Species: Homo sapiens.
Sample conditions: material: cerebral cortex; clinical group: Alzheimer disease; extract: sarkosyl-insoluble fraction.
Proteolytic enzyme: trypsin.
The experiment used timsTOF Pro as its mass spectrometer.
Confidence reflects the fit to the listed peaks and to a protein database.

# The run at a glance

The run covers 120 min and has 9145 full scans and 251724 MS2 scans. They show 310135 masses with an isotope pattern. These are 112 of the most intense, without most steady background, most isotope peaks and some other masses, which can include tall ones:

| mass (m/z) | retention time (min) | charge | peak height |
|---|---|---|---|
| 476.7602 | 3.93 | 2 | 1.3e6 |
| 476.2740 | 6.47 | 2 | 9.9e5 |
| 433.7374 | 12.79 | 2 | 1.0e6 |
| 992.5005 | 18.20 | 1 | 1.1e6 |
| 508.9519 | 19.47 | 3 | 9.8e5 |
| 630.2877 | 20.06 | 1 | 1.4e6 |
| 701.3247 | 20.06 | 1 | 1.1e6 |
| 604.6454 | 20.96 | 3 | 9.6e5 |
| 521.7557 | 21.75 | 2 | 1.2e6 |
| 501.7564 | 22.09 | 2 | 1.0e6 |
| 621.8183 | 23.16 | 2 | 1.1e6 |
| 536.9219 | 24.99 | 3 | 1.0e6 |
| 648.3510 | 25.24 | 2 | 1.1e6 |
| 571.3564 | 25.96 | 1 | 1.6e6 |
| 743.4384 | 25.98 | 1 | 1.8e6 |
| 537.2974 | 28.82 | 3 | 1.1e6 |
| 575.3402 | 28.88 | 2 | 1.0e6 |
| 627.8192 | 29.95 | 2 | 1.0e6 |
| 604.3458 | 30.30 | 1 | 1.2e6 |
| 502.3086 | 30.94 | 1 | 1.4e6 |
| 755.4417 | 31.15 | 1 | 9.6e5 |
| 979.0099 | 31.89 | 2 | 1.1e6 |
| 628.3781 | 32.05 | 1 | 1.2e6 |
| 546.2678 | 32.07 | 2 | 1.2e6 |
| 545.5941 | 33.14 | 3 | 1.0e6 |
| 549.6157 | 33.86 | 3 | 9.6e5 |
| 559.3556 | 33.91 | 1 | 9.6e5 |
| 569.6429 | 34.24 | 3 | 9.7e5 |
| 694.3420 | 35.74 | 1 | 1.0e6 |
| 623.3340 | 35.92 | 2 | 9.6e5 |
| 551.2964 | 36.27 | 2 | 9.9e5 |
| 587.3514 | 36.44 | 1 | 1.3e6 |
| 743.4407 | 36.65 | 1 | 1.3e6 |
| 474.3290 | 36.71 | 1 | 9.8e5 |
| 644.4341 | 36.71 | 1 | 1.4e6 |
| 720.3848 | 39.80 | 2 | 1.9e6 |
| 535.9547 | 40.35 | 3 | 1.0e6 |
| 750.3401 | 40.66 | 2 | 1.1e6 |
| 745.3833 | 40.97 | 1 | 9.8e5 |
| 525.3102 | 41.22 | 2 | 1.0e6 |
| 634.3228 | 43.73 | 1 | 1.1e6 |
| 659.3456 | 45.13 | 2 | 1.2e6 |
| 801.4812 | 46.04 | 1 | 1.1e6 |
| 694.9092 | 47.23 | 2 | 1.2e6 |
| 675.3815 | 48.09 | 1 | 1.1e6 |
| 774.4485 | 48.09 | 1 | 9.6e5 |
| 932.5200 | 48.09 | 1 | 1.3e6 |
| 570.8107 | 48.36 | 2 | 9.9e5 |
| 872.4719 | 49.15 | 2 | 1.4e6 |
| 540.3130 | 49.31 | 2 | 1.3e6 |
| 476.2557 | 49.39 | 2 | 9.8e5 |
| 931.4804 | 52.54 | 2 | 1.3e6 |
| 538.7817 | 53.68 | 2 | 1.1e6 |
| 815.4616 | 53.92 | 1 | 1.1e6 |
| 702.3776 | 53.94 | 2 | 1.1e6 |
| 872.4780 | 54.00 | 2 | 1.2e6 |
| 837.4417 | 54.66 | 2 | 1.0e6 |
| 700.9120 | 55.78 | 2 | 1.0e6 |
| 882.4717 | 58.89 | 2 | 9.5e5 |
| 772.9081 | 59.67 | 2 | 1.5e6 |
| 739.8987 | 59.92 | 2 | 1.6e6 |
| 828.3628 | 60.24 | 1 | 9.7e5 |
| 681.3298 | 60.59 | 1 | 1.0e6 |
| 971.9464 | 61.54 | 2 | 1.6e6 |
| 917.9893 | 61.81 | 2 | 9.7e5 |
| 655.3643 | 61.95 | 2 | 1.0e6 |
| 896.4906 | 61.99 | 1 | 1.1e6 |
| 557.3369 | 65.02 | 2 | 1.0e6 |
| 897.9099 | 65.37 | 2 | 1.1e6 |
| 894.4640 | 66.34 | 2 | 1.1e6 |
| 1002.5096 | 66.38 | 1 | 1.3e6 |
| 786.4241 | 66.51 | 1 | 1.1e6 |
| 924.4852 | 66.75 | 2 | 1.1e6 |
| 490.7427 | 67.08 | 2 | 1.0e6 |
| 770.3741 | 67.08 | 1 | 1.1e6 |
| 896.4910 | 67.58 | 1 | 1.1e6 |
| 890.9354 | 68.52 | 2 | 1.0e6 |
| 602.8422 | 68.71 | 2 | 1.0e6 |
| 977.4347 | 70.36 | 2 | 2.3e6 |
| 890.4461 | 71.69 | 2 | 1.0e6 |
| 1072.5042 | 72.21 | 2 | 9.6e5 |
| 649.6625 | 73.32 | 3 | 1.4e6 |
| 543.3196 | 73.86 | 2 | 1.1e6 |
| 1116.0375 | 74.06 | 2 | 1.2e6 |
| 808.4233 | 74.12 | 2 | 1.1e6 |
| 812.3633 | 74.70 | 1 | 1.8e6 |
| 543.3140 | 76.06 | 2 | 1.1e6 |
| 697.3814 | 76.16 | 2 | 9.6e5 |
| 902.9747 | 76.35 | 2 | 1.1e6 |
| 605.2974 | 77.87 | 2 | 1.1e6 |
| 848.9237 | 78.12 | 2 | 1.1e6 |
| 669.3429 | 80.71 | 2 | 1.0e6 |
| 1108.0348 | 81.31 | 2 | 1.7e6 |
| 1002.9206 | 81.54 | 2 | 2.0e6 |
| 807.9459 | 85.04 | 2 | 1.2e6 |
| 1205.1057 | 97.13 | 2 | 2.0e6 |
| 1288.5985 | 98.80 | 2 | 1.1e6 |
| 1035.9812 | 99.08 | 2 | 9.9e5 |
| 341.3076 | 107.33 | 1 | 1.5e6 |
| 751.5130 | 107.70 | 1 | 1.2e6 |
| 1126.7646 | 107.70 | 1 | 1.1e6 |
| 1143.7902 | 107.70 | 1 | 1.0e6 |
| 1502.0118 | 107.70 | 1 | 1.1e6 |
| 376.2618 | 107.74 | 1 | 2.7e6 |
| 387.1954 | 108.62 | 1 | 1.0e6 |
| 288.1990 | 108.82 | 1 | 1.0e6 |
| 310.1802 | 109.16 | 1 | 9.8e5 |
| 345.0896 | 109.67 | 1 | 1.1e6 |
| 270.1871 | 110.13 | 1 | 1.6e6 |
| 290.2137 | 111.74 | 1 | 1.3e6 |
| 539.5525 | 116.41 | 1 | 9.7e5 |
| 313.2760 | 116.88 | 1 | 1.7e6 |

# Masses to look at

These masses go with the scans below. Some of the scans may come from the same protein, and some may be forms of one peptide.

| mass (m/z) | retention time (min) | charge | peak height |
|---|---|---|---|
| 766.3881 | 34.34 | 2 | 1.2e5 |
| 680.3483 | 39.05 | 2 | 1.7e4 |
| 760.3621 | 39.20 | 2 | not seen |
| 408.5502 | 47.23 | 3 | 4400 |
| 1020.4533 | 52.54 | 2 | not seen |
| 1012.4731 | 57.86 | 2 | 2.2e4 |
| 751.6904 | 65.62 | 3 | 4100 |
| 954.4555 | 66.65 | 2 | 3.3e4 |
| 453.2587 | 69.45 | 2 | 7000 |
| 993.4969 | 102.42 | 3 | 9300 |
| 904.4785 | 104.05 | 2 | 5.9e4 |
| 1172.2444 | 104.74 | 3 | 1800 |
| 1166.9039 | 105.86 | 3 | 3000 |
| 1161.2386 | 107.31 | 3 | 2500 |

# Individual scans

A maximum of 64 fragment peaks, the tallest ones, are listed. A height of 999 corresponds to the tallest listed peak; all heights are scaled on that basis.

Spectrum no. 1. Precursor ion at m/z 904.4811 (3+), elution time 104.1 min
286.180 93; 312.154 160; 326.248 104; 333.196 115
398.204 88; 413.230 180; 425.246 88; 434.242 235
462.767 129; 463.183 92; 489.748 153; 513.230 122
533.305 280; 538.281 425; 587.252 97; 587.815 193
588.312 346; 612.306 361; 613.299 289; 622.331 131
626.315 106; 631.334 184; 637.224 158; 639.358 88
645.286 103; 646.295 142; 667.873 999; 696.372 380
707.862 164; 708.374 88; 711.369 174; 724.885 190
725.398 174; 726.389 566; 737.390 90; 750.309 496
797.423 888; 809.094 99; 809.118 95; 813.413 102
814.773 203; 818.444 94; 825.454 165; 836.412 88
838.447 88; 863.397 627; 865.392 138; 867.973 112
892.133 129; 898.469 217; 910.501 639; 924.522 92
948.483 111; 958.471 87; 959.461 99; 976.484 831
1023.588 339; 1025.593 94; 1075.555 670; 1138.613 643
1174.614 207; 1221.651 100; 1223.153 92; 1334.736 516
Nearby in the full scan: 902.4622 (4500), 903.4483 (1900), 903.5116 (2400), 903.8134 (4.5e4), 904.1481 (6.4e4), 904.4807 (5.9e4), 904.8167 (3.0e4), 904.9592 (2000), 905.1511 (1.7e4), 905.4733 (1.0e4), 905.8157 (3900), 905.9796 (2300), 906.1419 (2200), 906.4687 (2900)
Fragment annotation:
1174.614 b10
587.815 b10²⁺
631.334 b11²⁺
813.413 b14²⁺
622.331 b11-H2O²⁺
898.469 precursor-H2O³⁺
Best hit: LC(+71.04)LFDGNKVLSNIHTVRATWQPK
Certainty: 0.50
Other possibilities: VFTQYSHLANHRRIHTGEKPYR isolated at M+1 (0.05)
Another sequence also explains some of the peaks.
Source protein: Nephrocystin-1 (NPHP1, O15259), if the peptide is right
Probable second peptide in the scan: YSPDC(+71.04)IIIVVSNPVDILTYVTWK [z=3] - y3 434.242, b4 463.183, y4 533.305, b5 637.224, y5 696.372, b6 750.309, y6 797.423, b7 863.397, y7 910.501, b8 976.484, y8 1023.588, b9 1075.555, y9 1138.613, y11 1334.736

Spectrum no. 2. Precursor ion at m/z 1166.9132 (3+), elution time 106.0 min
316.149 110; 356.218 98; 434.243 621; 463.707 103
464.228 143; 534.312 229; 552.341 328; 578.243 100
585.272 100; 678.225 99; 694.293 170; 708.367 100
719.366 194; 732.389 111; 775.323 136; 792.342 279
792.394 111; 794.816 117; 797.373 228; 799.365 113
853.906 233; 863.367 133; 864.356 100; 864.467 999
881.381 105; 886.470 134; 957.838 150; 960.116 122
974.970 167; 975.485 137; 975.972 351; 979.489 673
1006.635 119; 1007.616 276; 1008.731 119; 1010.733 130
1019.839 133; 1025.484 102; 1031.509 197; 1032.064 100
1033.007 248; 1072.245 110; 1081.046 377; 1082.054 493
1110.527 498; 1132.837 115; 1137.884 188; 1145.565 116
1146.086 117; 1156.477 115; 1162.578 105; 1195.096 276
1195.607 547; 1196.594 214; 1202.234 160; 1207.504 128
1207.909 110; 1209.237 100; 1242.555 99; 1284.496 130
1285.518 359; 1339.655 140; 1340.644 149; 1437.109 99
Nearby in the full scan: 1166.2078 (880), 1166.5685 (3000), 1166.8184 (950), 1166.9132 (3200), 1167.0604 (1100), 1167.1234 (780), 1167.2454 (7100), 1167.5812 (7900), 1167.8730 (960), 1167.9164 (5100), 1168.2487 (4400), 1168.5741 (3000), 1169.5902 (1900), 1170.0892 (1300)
Fragment annotation:
434.243 y3
864.467 y7
979.489 y8
1110.527 y9
719.366 y12²⁺
792.342 b6
863.367 b7
1284.496 b10
775.323 b6-NH3
356.218 LIE internal
552.341 PVLIE internal
Best hit: QC(+71.04)DQFVAEYEPVLIEILVEVMDPSFVC(+71.04)LK
Certainty: 0.90
Source protein: Prosaposin (PSAP, P07602)

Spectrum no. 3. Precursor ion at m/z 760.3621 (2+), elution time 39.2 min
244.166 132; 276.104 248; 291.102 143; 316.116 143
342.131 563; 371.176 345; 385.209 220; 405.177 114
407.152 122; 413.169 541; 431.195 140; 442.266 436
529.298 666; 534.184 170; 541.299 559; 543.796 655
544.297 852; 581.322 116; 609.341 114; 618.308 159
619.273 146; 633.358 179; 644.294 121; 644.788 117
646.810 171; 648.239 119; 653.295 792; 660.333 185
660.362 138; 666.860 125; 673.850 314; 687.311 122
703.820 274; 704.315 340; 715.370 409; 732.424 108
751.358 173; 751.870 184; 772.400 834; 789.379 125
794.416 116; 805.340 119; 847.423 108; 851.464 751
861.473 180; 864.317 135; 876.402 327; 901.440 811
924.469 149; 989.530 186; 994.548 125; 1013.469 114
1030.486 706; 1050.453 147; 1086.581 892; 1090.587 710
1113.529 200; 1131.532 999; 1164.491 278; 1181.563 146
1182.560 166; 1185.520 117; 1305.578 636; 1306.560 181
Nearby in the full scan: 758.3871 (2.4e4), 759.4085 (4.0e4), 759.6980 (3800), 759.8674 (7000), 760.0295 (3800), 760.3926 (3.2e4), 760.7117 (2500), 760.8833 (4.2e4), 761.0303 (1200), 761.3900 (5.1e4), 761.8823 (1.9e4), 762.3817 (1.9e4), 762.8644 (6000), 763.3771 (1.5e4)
Fragment annotation:
244.166 y2
442.266 y4
529.298 y5
715.370 y6
772.400 y7
901.440 y8
1030.486 y9
1131.532 y10
1305.578 y11
653.295 y11²⁺
703.820 y12²⁺
619.273 b5
805.340 b7
1113.529 y10-H2O
644.294 y11-H2O²⁺
371.176 b3-H2O
751.358 precursor-H2O²⁺
276.104 TC(+71.04) internal
316.116 EEG internal
534.184 C(+71.04)TEE internal
Best hit: ITC(+71.04)TEEGWSPTPK
Certainty: 0.99
Source protein: Complement factor H-related protein 1 (CFHR1, Q03591) (or a close relative)
Probable second peptide in the scan: GDPYPQEVSATVQK [z=2] - y6 633.358, y7 732.424, y8 861.473, y9 989.530, y10 1086.581

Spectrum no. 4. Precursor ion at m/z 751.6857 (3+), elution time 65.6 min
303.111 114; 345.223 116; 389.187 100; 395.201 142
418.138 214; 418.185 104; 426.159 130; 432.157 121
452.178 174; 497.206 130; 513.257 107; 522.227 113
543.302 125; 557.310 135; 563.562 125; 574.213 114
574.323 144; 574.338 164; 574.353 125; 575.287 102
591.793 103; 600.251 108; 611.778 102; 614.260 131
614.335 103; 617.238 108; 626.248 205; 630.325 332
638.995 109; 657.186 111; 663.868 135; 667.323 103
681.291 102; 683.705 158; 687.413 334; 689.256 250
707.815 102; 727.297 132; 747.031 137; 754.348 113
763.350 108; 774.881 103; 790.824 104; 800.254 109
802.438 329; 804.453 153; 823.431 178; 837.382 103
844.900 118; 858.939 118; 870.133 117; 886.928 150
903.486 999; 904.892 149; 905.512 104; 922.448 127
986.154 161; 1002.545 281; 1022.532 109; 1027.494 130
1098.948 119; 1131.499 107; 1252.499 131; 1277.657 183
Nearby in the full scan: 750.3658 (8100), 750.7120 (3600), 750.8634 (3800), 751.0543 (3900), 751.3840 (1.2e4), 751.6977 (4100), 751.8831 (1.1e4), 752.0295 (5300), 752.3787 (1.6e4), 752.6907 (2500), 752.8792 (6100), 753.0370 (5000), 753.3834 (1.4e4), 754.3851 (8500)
Fragment annotation:
345.223 y3
687.413 y6
802.438 y7
903.486 y8
1002.545 y9
1277.657 y11
689.256 b6
557.310 y5-NH3
630.325 y11-H2O²⁺
389.187 IQM(+15.99) internal
418.138 C(+71.04)QD internal
Best hit: GDVC(+71.04)QDC(+71.04)IQM(+15.99)VTDIQTAVR
Certainty: 0.90
Source protein: Prosaposin (PSAP, P07602)

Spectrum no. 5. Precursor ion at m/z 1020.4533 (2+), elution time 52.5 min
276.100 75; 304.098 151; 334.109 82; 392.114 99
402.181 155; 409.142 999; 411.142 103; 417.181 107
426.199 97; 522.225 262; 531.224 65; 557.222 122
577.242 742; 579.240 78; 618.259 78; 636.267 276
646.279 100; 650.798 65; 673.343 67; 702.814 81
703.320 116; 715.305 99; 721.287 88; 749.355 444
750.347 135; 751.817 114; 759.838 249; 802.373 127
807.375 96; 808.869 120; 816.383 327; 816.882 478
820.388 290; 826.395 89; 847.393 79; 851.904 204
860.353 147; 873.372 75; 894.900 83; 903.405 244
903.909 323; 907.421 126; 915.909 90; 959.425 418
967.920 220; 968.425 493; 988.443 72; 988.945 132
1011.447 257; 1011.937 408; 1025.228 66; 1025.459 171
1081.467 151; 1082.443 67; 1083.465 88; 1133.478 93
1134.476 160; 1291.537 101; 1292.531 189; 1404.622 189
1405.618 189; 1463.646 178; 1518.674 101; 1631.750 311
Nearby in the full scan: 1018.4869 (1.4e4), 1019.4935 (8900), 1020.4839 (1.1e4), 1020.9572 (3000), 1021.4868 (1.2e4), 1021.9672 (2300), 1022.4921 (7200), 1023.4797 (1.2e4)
Fragment annotation:
409.142 y3
522.225 y4
636.267 y5
749.355 y6
820.388 y7
907.421 y8
1081.467 y9
1463.646 y13
334.109 b3
577.242 b5
860.353 b8
959.425 b9
1133.478 b10
1291.537 b12
646.279 b12²⁺
1404.622 b13
702.814 b13²⁺
1518.674 b14
759.838 b14²⁺
1631.750 b15
816.383 b15²⁺
903.405 b16²⁺
967.920 b17²⁺
618.259 y5-H2O
802.373 y7-H2O
1292.531 y11-NH3
807.375 b15-H2O²⁺
894.900 b16-NH3²⁺
988.443 precursor-CH4SO²⁺
1011.447 precursor-H2O²⁺
1011.937 precursor-NH3²⁺
276.100 C(+71.04)E-CO internal
304.098 C(+71.04)E internal
402.181 NLC(+71.04) internal
417.181 LC(+71.04)E internal
531.224 NLC(+71.04)E internal
703.320 b13²⁺ 13C
816.882 b15²⁺ 13C
903.909 b16²⁺ 13C
968.425 b17²⁺ 13C
988.945 precursor-CH4SO²⁺ 13C
1405.618 b13 13C
Best hit: GEM(+15.99)SRPGEVC(+71.04)SALNLC(+71.04)ES
Certainty: 0.95
Source protein: Prosaposin (PSAP, P07602)

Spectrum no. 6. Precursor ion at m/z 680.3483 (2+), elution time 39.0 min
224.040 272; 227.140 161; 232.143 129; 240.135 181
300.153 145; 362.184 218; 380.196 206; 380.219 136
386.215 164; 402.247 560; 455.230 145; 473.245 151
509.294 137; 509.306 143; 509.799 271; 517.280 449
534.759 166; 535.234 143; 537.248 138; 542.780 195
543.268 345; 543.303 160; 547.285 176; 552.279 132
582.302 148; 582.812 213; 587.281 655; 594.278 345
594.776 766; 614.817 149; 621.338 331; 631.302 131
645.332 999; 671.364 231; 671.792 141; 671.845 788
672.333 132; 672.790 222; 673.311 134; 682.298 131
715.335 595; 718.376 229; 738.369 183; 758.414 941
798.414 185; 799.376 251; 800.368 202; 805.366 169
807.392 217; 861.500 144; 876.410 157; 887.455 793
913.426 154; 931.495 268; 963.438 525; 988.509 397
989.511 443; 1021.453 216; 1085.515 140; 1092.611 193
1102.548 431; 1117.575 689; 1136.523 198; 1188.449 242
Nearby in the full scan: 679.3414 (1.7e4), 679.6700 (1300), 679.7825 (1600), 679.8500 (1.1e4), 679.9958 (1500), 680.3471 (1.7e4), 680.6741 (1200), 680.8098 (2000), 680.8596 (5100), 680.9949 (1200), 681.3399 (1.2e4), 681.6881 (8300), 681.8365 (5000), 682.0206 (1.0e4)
Fragment annotation:
402.247 y3
517.280 y4
645.332 y5
758.414 y6
887.455 y7
988.509 y8
1102.548 y9
1085.515 y9-NH3
542.780 y9-H2O²⁺
543.268 y9-NH3²⁺
240.135 b3-H2O
455.230 b5-H2O
671.845 precursor-NH3²⁺
989.511 y8 13C
Best hit: GSINTELQDVQR
Certainty: 0.99
Source protein: Vesicle-trafficking protein SEC22b (SEC22B, O75396)

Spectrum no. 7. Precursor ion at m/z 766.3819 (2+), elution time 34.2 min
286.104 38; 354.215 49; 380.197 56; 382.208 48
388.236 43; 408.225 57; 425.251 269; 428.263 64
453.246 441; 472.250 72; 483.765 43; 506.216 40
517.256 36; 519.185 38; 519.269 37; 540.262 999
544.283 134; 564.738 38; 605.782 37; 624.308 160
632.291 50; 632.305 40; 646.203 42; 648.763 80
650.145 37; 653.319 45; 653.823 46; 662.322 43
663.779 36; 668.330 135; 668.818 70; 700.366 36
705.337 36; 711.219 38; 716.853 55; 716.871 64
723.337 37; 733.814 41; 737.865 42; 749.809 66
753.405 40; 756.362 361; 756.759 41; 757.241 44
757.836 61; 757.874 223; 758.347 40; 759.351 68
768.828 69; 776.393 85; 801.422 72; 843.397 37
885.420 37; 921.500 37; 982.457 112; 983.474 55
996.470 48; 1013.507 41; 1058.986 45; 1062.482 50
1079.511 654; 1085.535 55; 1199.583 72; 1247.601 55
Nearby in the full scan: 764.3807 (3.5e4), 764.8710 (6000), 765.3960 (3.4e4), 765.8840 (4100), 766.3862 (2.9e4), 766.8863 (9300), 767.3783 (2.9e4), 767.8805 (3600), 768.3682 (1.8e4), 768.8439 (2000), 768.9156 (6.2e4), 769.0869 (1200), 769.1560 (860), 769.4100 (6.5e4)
Fragment annotation:
544.283 y5
756.362 y7
982.457 y9
1079.511 y10
540.262 y10²⁺
1247.601 y12
624.308 y12²⁺
737.865 y15²⁺
382.208 b5
453.246 b6
776.393 b9
1062.482 y10-NH3
354.215 a5
425.251 a6
Best hit: GLGGPAPPEPDSGPQR
Certainty: 0.99
Source protein: Metal transporter CNNM2 (CNNM2, Q9H8M5)

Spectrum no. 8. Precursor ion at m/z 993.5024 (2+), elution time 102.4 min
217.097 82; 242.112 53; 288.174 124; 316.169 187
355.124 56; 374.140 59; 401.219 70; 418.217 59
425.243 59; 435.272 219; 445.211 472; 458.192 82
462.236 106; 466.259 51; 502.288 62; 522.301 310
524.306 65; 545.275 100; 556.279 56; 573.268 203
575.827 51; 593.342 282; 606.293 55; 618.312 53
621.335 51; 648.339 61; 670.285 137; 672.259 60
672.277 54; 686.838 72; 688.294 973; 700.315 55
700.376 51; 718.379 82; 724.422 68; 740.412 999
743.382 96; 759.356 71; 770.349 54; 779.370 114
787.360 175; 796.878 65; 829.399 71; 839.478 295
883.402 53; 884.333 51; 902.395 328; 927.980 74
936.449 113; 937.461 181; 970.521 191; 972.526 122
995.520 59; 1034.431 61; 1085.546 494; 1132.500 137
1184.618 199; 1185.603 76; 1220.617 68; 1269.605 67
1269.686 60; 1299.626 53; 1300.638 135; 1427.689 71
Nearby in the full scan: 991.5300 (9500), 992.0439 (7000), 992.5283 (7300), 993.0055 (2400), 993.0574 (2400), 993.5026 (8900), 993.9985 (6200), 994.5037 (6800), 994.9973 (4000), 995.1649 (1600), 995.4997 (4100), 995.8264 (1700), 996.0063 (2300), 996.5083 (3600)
Fragment annotation: none made
Best hit: no reliable match

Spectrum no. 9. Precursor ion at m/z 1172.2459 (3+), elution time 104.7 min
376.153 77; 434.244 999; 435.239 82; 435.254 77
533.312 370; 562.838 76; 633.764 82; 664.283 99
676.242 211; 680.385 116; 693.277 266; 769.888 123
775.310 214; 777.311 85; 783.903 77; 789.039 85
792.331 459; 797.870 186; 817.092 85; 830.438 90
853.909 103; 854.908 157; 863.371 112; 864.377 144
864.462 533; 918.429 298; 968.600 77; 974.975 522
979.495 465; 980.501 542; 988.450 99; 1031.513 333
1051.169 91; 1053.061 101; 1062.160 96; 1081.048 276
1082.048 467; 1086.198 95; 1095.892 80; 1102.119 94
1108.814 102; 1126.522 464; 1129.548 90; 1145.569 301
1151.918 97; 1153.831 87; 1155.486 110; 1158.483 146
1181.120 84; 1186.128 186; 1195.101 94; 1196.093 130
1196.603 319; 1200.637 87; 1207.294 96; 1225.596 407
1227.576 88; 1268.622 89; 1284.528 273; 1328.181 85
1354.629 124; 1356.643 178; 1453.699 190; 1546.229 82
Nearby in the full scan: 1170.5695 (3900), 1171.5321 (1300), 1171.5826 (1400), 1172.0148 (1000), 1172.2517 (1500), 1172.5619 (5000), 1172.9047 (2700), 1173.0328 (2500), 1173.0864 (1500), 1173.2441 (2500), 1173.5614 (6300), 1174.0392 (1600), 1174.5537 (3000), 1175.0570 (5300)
Against scan 2, this peptide measures about 16.00 Da heavier. The peaks in common include scan 2's b6, b7, y3, y7 and y8. Shifted by that mass: scan 2's y9 to 1126.522.
Fragment annotation:
434.244 y3
533.312 y4
680.385 y5
864.462 y7
979.495 y8
1126.522 y9
1225.596 y10
1354.629 y11
1453.699 y12
783.903 y13²⁺
693.277 b5
792.331 b6
863.371 b7
1155.486 b9
1284.528 b10
676.242 b5-NH3
775.310 b6-NH3
376.153 EVM(+15.99) internal
980.501 y8 13C
Best hit: QC(+71.04)DQFVAEYEPVLIEILVEVM(+15.99)DPSFVC(+71.04)LK
Certainty: 0.99
Source protein: Prosaposin (PSAP, P07602)

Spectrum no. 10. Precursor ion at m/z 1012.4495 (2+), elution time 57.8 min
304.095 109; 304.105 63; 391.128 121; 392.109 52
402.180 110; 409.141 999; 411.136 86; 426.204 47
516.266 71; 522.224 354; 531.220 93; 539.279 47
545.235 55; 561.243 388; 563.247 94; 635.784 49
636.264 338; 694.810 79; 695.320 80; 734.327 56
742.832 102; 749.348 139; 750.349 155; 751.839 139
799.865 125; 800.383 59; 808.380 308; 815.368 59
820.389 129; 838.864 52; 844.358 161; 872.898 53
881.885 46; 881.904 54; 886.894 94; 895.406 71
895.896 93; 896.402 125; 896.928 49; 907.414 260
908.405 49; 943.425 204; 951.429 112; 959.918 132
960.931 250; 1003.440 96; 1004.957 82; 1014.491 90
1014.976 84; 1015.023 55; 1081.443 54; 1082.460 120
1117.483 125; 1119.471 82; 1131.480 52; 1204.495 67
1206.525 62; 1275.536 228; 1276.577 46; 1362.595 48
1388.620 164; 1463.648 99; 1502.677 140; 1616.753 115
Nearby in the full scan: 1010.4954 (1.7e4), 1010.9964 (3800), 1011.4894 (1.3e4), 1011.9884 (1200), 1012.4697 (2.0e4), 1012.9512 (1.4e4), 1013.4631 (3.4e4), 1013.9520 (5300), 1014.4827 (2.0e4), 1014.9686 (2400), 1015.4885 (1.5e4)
Compared with scan 5, the neutral mass is about 16.01 Da lighter. Recurring here: that scan's y3, y4, y5, y6, y7, y8 and y13. Moved by the same mass: scan 5's b5 to 561.243, b8 to 844.358, b9 to 943.425, b10 to 1117.483, b12 to 1275.536.
Fragment annotation:
409.141 y3
522.224 y4
636.264 y5
749.348 y6
820.389 y7
907.414 y8
1463.648 y13
561.243 b5
844.358 b8
943.425 b9
1117.483 b10
1204.495 b11
1275.536 b12
1388.620 b13
694.810 b13²⁺
1502.677 b14
751.839 b14²⁺
808.380 b15²⁺
895.406 b16²⁺
959.918 b17²⁺
391.128 y3-H2O
742.832 b14-H2O²⁺
799.865 b15-NH3²⁺
886.894 b16-NH3²⁺
951.429 b17-NH3²⁺
1003.440 precursor-H2O²⁺
304.095 C(+71.04)E internal
402.180 NLC(+71.04) internal
531.220 NLC(+71.04)E internal
Best hit: GEMSRPGEVC(+71.04)SALNLC(+71.04)ES
Certainty: 0.99
Source protein: Prosaposin (PSAP, P07602)

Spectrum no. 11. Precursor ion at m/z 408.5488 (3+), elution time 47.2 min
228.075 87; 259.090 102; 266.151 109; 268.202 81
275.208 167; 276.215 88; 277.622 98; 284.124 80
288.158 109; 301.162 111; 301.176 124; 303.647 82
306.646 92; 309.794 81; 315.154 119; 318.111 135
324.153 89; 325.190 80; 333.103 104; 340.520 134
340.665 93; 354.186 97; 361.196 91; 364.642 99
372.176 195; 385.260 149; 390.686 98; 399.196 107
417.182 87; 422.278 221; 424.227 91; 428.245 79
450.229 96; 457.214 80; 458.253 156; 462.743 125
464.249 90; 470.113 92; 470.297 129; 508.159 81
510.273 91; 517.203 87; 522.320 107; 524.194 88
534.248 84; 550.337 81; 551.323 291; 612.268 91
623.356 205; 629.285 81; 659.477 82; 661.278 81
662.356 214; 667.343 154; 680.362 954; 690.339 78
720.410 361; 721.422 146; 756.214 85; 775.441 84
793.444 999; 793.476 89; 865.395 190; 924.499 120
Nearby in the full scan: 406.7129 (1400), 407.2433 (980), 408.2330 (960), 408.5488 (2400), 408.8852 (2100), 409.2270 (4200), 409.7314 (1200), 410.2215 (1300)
Fragment annotation:
275.208 y2
422.278 y3
551.323 y4
680.362 y5
793.444 y6
924.499 y7
462.743 y7²⁺
662.356 y5-H2O
775.441 y6-H2O
318.111 DAM internal
372.176 LEE internal
Best hit: LDAMLEEFKK
Certainty: 0.99
Source protein: Metal transporter CNNM2 (CNNM2, Q9H8M5) (or a close relative)

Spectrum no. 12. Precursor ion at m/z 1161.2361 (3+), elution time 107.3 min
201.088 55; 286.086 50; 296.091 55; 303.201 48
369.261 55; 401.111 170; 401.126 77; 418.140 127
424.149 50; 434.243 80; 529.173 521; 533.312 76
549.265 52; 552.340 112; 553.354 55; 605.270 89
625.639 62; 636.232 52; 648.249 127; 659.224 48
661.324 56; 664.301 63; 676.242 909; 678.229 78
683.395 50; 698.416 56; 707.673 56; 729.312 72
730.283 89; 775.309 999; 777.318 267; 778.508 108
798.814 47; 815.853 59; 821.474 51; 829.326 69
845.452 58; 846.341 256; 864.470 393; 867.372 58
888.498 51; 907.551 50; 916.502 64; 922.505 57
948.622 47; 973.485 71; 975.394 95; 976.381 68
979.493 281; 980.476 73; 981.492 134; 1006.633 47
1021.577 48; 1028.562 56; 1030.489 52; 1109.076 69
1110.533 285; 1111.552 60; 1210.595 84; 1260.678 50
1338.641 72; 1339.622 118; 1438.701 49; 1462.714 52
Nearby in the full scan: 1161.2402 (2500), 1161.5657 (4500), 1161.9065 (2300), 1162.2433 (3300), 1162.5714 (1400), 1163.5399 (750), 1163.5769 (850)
Compared with scan 2, this peptide measures about 17.03 Da lighter. Shared peaks include scan 2's y3, y7, y8 and y9. Moved by the same mass: that scan's b6 to 775.309, b7 to 846.341.
Fragment annotation:
434.243 y3
533.312 y4
864.470 y7
979.493 y8
1110.533 y9
1338.641 y11
286.086 b2
401.111 b3
529.173 b4
676.242 b5
775.309 b6
846.341 b7
975.394 b8
661.324 y11-NH3²⁺
659.224 b5-NH3
829.326 b7-NH3
648.249 a5
201.088 AE internal
418.140 C(+71.04)DQ internal
552.340 PVLIE internal
Best hit: (-17.03)-QC(+71.04)DQFVAEYEPVLIEILVEVMDPSFVC(+71.04)LK
Certainty: 0.90
Source protein: Prosaposin (PSAP, P07602)

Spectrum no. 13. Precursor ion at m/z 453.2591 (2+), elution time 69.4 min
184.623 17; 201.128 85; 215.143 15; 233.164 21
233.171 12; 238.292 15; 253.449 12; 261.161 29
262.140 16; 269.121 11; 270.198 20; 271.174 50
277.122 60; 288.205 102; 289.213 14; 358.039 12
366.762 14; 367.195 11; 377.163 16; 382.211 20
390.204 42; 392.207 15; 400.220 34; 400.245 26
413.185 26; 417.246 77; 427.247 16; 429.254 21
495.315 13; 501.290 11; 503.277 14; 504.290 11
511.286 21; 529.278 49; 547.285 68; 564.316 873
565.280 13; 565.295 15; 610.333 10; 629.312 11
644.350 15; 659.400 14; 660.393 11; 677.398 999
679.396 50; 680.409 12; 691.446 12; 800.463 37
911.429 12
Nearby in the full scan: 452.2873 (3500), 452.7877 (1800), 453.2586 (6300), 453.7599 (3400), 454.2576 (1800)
Fragment annotation:
288.205 y2
417.246 y3
564.316 y4
677.398 y5
271.174 y2-NH3
400.220 y3-NH3
547.285 y4-NH3
659.400 y5-H2O
233.164 IF-CO internal
261.161 IF internal
390.204 IFE internal
Best hit: DIIFELR
Certainty: 0.90
Other possibilities: DLLFEIR (0.05)
Mass alone cannot separate the I and L versions.
Source protein: Engulfment and cell motility protein 2 (ELMO2, Q96JJ3) (or a close relative)

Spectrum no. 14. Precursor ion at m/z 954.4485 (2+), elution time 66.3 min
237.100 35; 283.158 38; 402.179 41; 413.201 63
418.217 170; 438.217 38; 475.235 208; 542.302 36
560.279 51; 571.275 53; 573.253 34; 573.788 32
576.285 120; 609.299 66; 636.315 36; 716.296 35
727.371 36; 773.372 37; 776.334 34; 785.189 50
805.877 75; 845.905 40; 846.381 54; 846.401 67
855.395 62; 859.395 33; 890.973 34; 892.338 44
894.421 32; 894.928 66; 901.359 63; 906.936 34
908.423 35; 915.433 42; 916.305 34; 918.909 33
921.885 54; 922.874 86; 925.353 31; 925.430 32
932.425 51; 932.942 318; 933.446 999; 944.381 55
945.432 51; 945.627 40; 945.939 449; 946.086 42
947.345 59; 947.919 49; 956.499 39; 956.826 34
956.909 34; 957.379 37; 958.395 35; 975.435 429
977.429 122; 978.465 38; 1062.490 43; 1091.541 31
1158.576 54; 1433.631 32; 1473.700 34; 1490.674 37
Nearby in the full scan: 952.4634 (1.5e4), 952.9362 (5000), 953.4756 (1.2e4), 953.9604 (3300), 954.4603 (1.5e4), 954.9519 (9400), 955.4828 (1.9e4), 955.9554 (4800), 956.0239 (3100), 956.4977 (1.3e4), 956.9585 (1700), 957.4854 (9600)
Fragment annotation:
418.217 y3
475.235 y4
846.401 y8
933.446 y9
402.179 b3
776.334 b7
975.435 b9
1433.631 b14
1490.674 b15
915.433 y9-H2O
958.395 b9-NH3
945.432 precursor-H2O²⁺
945.939 precursor-NH3²⁺
Best hit: NC(+71.04)LGTSEAQSNLSGGENR
Certainty: 0.40
Source protein: Grainyhead-like protein 2 homolog (GRHL2, Q6ISB3), if the peptide is right

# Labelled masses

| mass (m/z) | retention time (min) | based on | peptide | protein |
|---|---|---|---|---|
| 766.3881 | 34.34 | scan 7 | GLGGPAPPEPDSGPQR | CNNM2 |
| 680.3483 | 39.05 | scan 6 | GSINTELQDVQR | SEC22B |
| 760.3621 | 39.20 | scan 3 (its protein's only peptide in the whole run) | ITC(+71.04)TEEGWSPTPK | CFHR1 (or a close relative) (rests on one peptide) |
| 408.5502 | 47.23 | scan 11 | LDAMLEEFKK | CNNM2 (or a close relative) |
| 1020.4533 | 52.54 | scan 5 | GEM(+15.99)SRPGEVC(+71.04)SALNLC(+71.04)ES | PSAP |
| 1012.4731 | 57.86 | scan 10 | GEMSRPGEVC(+71.04)SALNLC(+71.04)ES | PSAP |
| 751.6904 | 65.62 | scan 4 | GDVC(+71.04)QDC(+71.04)IQM(+15.99)VTDIQTAVR | PSAP |
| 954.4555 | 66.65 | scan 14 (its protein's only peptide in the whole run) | NC(+71.04)LGTSEAQSNLSGGENR (only a guess) | GRHL2, if the peptide is right (rests on one peptide) |
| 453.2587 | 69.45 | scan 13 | DIIFELR | ELMO2 (or a close relative) |
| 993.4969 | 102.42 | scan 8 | unknown | - |
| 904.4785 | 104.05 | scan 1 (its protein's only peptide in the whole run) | LC(+71.04)LFDGNKVLSNIHTVRATWQPK (uncertain) | NPHP1, if the peptide is right (rests on one peptide) |
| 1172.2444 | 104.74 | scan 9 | QC(+71.04)DQFVAEYEPVLIEILVEVM(+15.99)DPSFVC(+71.04)LK | PSAP |
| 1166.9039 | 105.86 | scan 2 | QC(+71.04)DQFVAEYEPVLIEILVEVMDPSFVC(+71.04)LK | PSAP |
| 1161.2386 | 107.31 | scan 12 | (-17.03)-QC(+71.04)DQFVAEYEPVLIEILVEVMDPSFVC(+71.04)LK | PSAP |

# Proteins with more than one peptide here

- Scans 2, 4, 5, 9, 10 and 12: 3 peptides of Prosaposin (PSAP, P07602). These scans cover residues 123-140, 195-213 and 450-478 of its 524 residues.
- Scans 7 and 11: 2 peptides of Metal transporter CNNM2 (CNNM2, Q9H8M5). These scans cover residues 134-149 and 531-540 of its 875 residues. 1 of the peptides could also come from a close relative.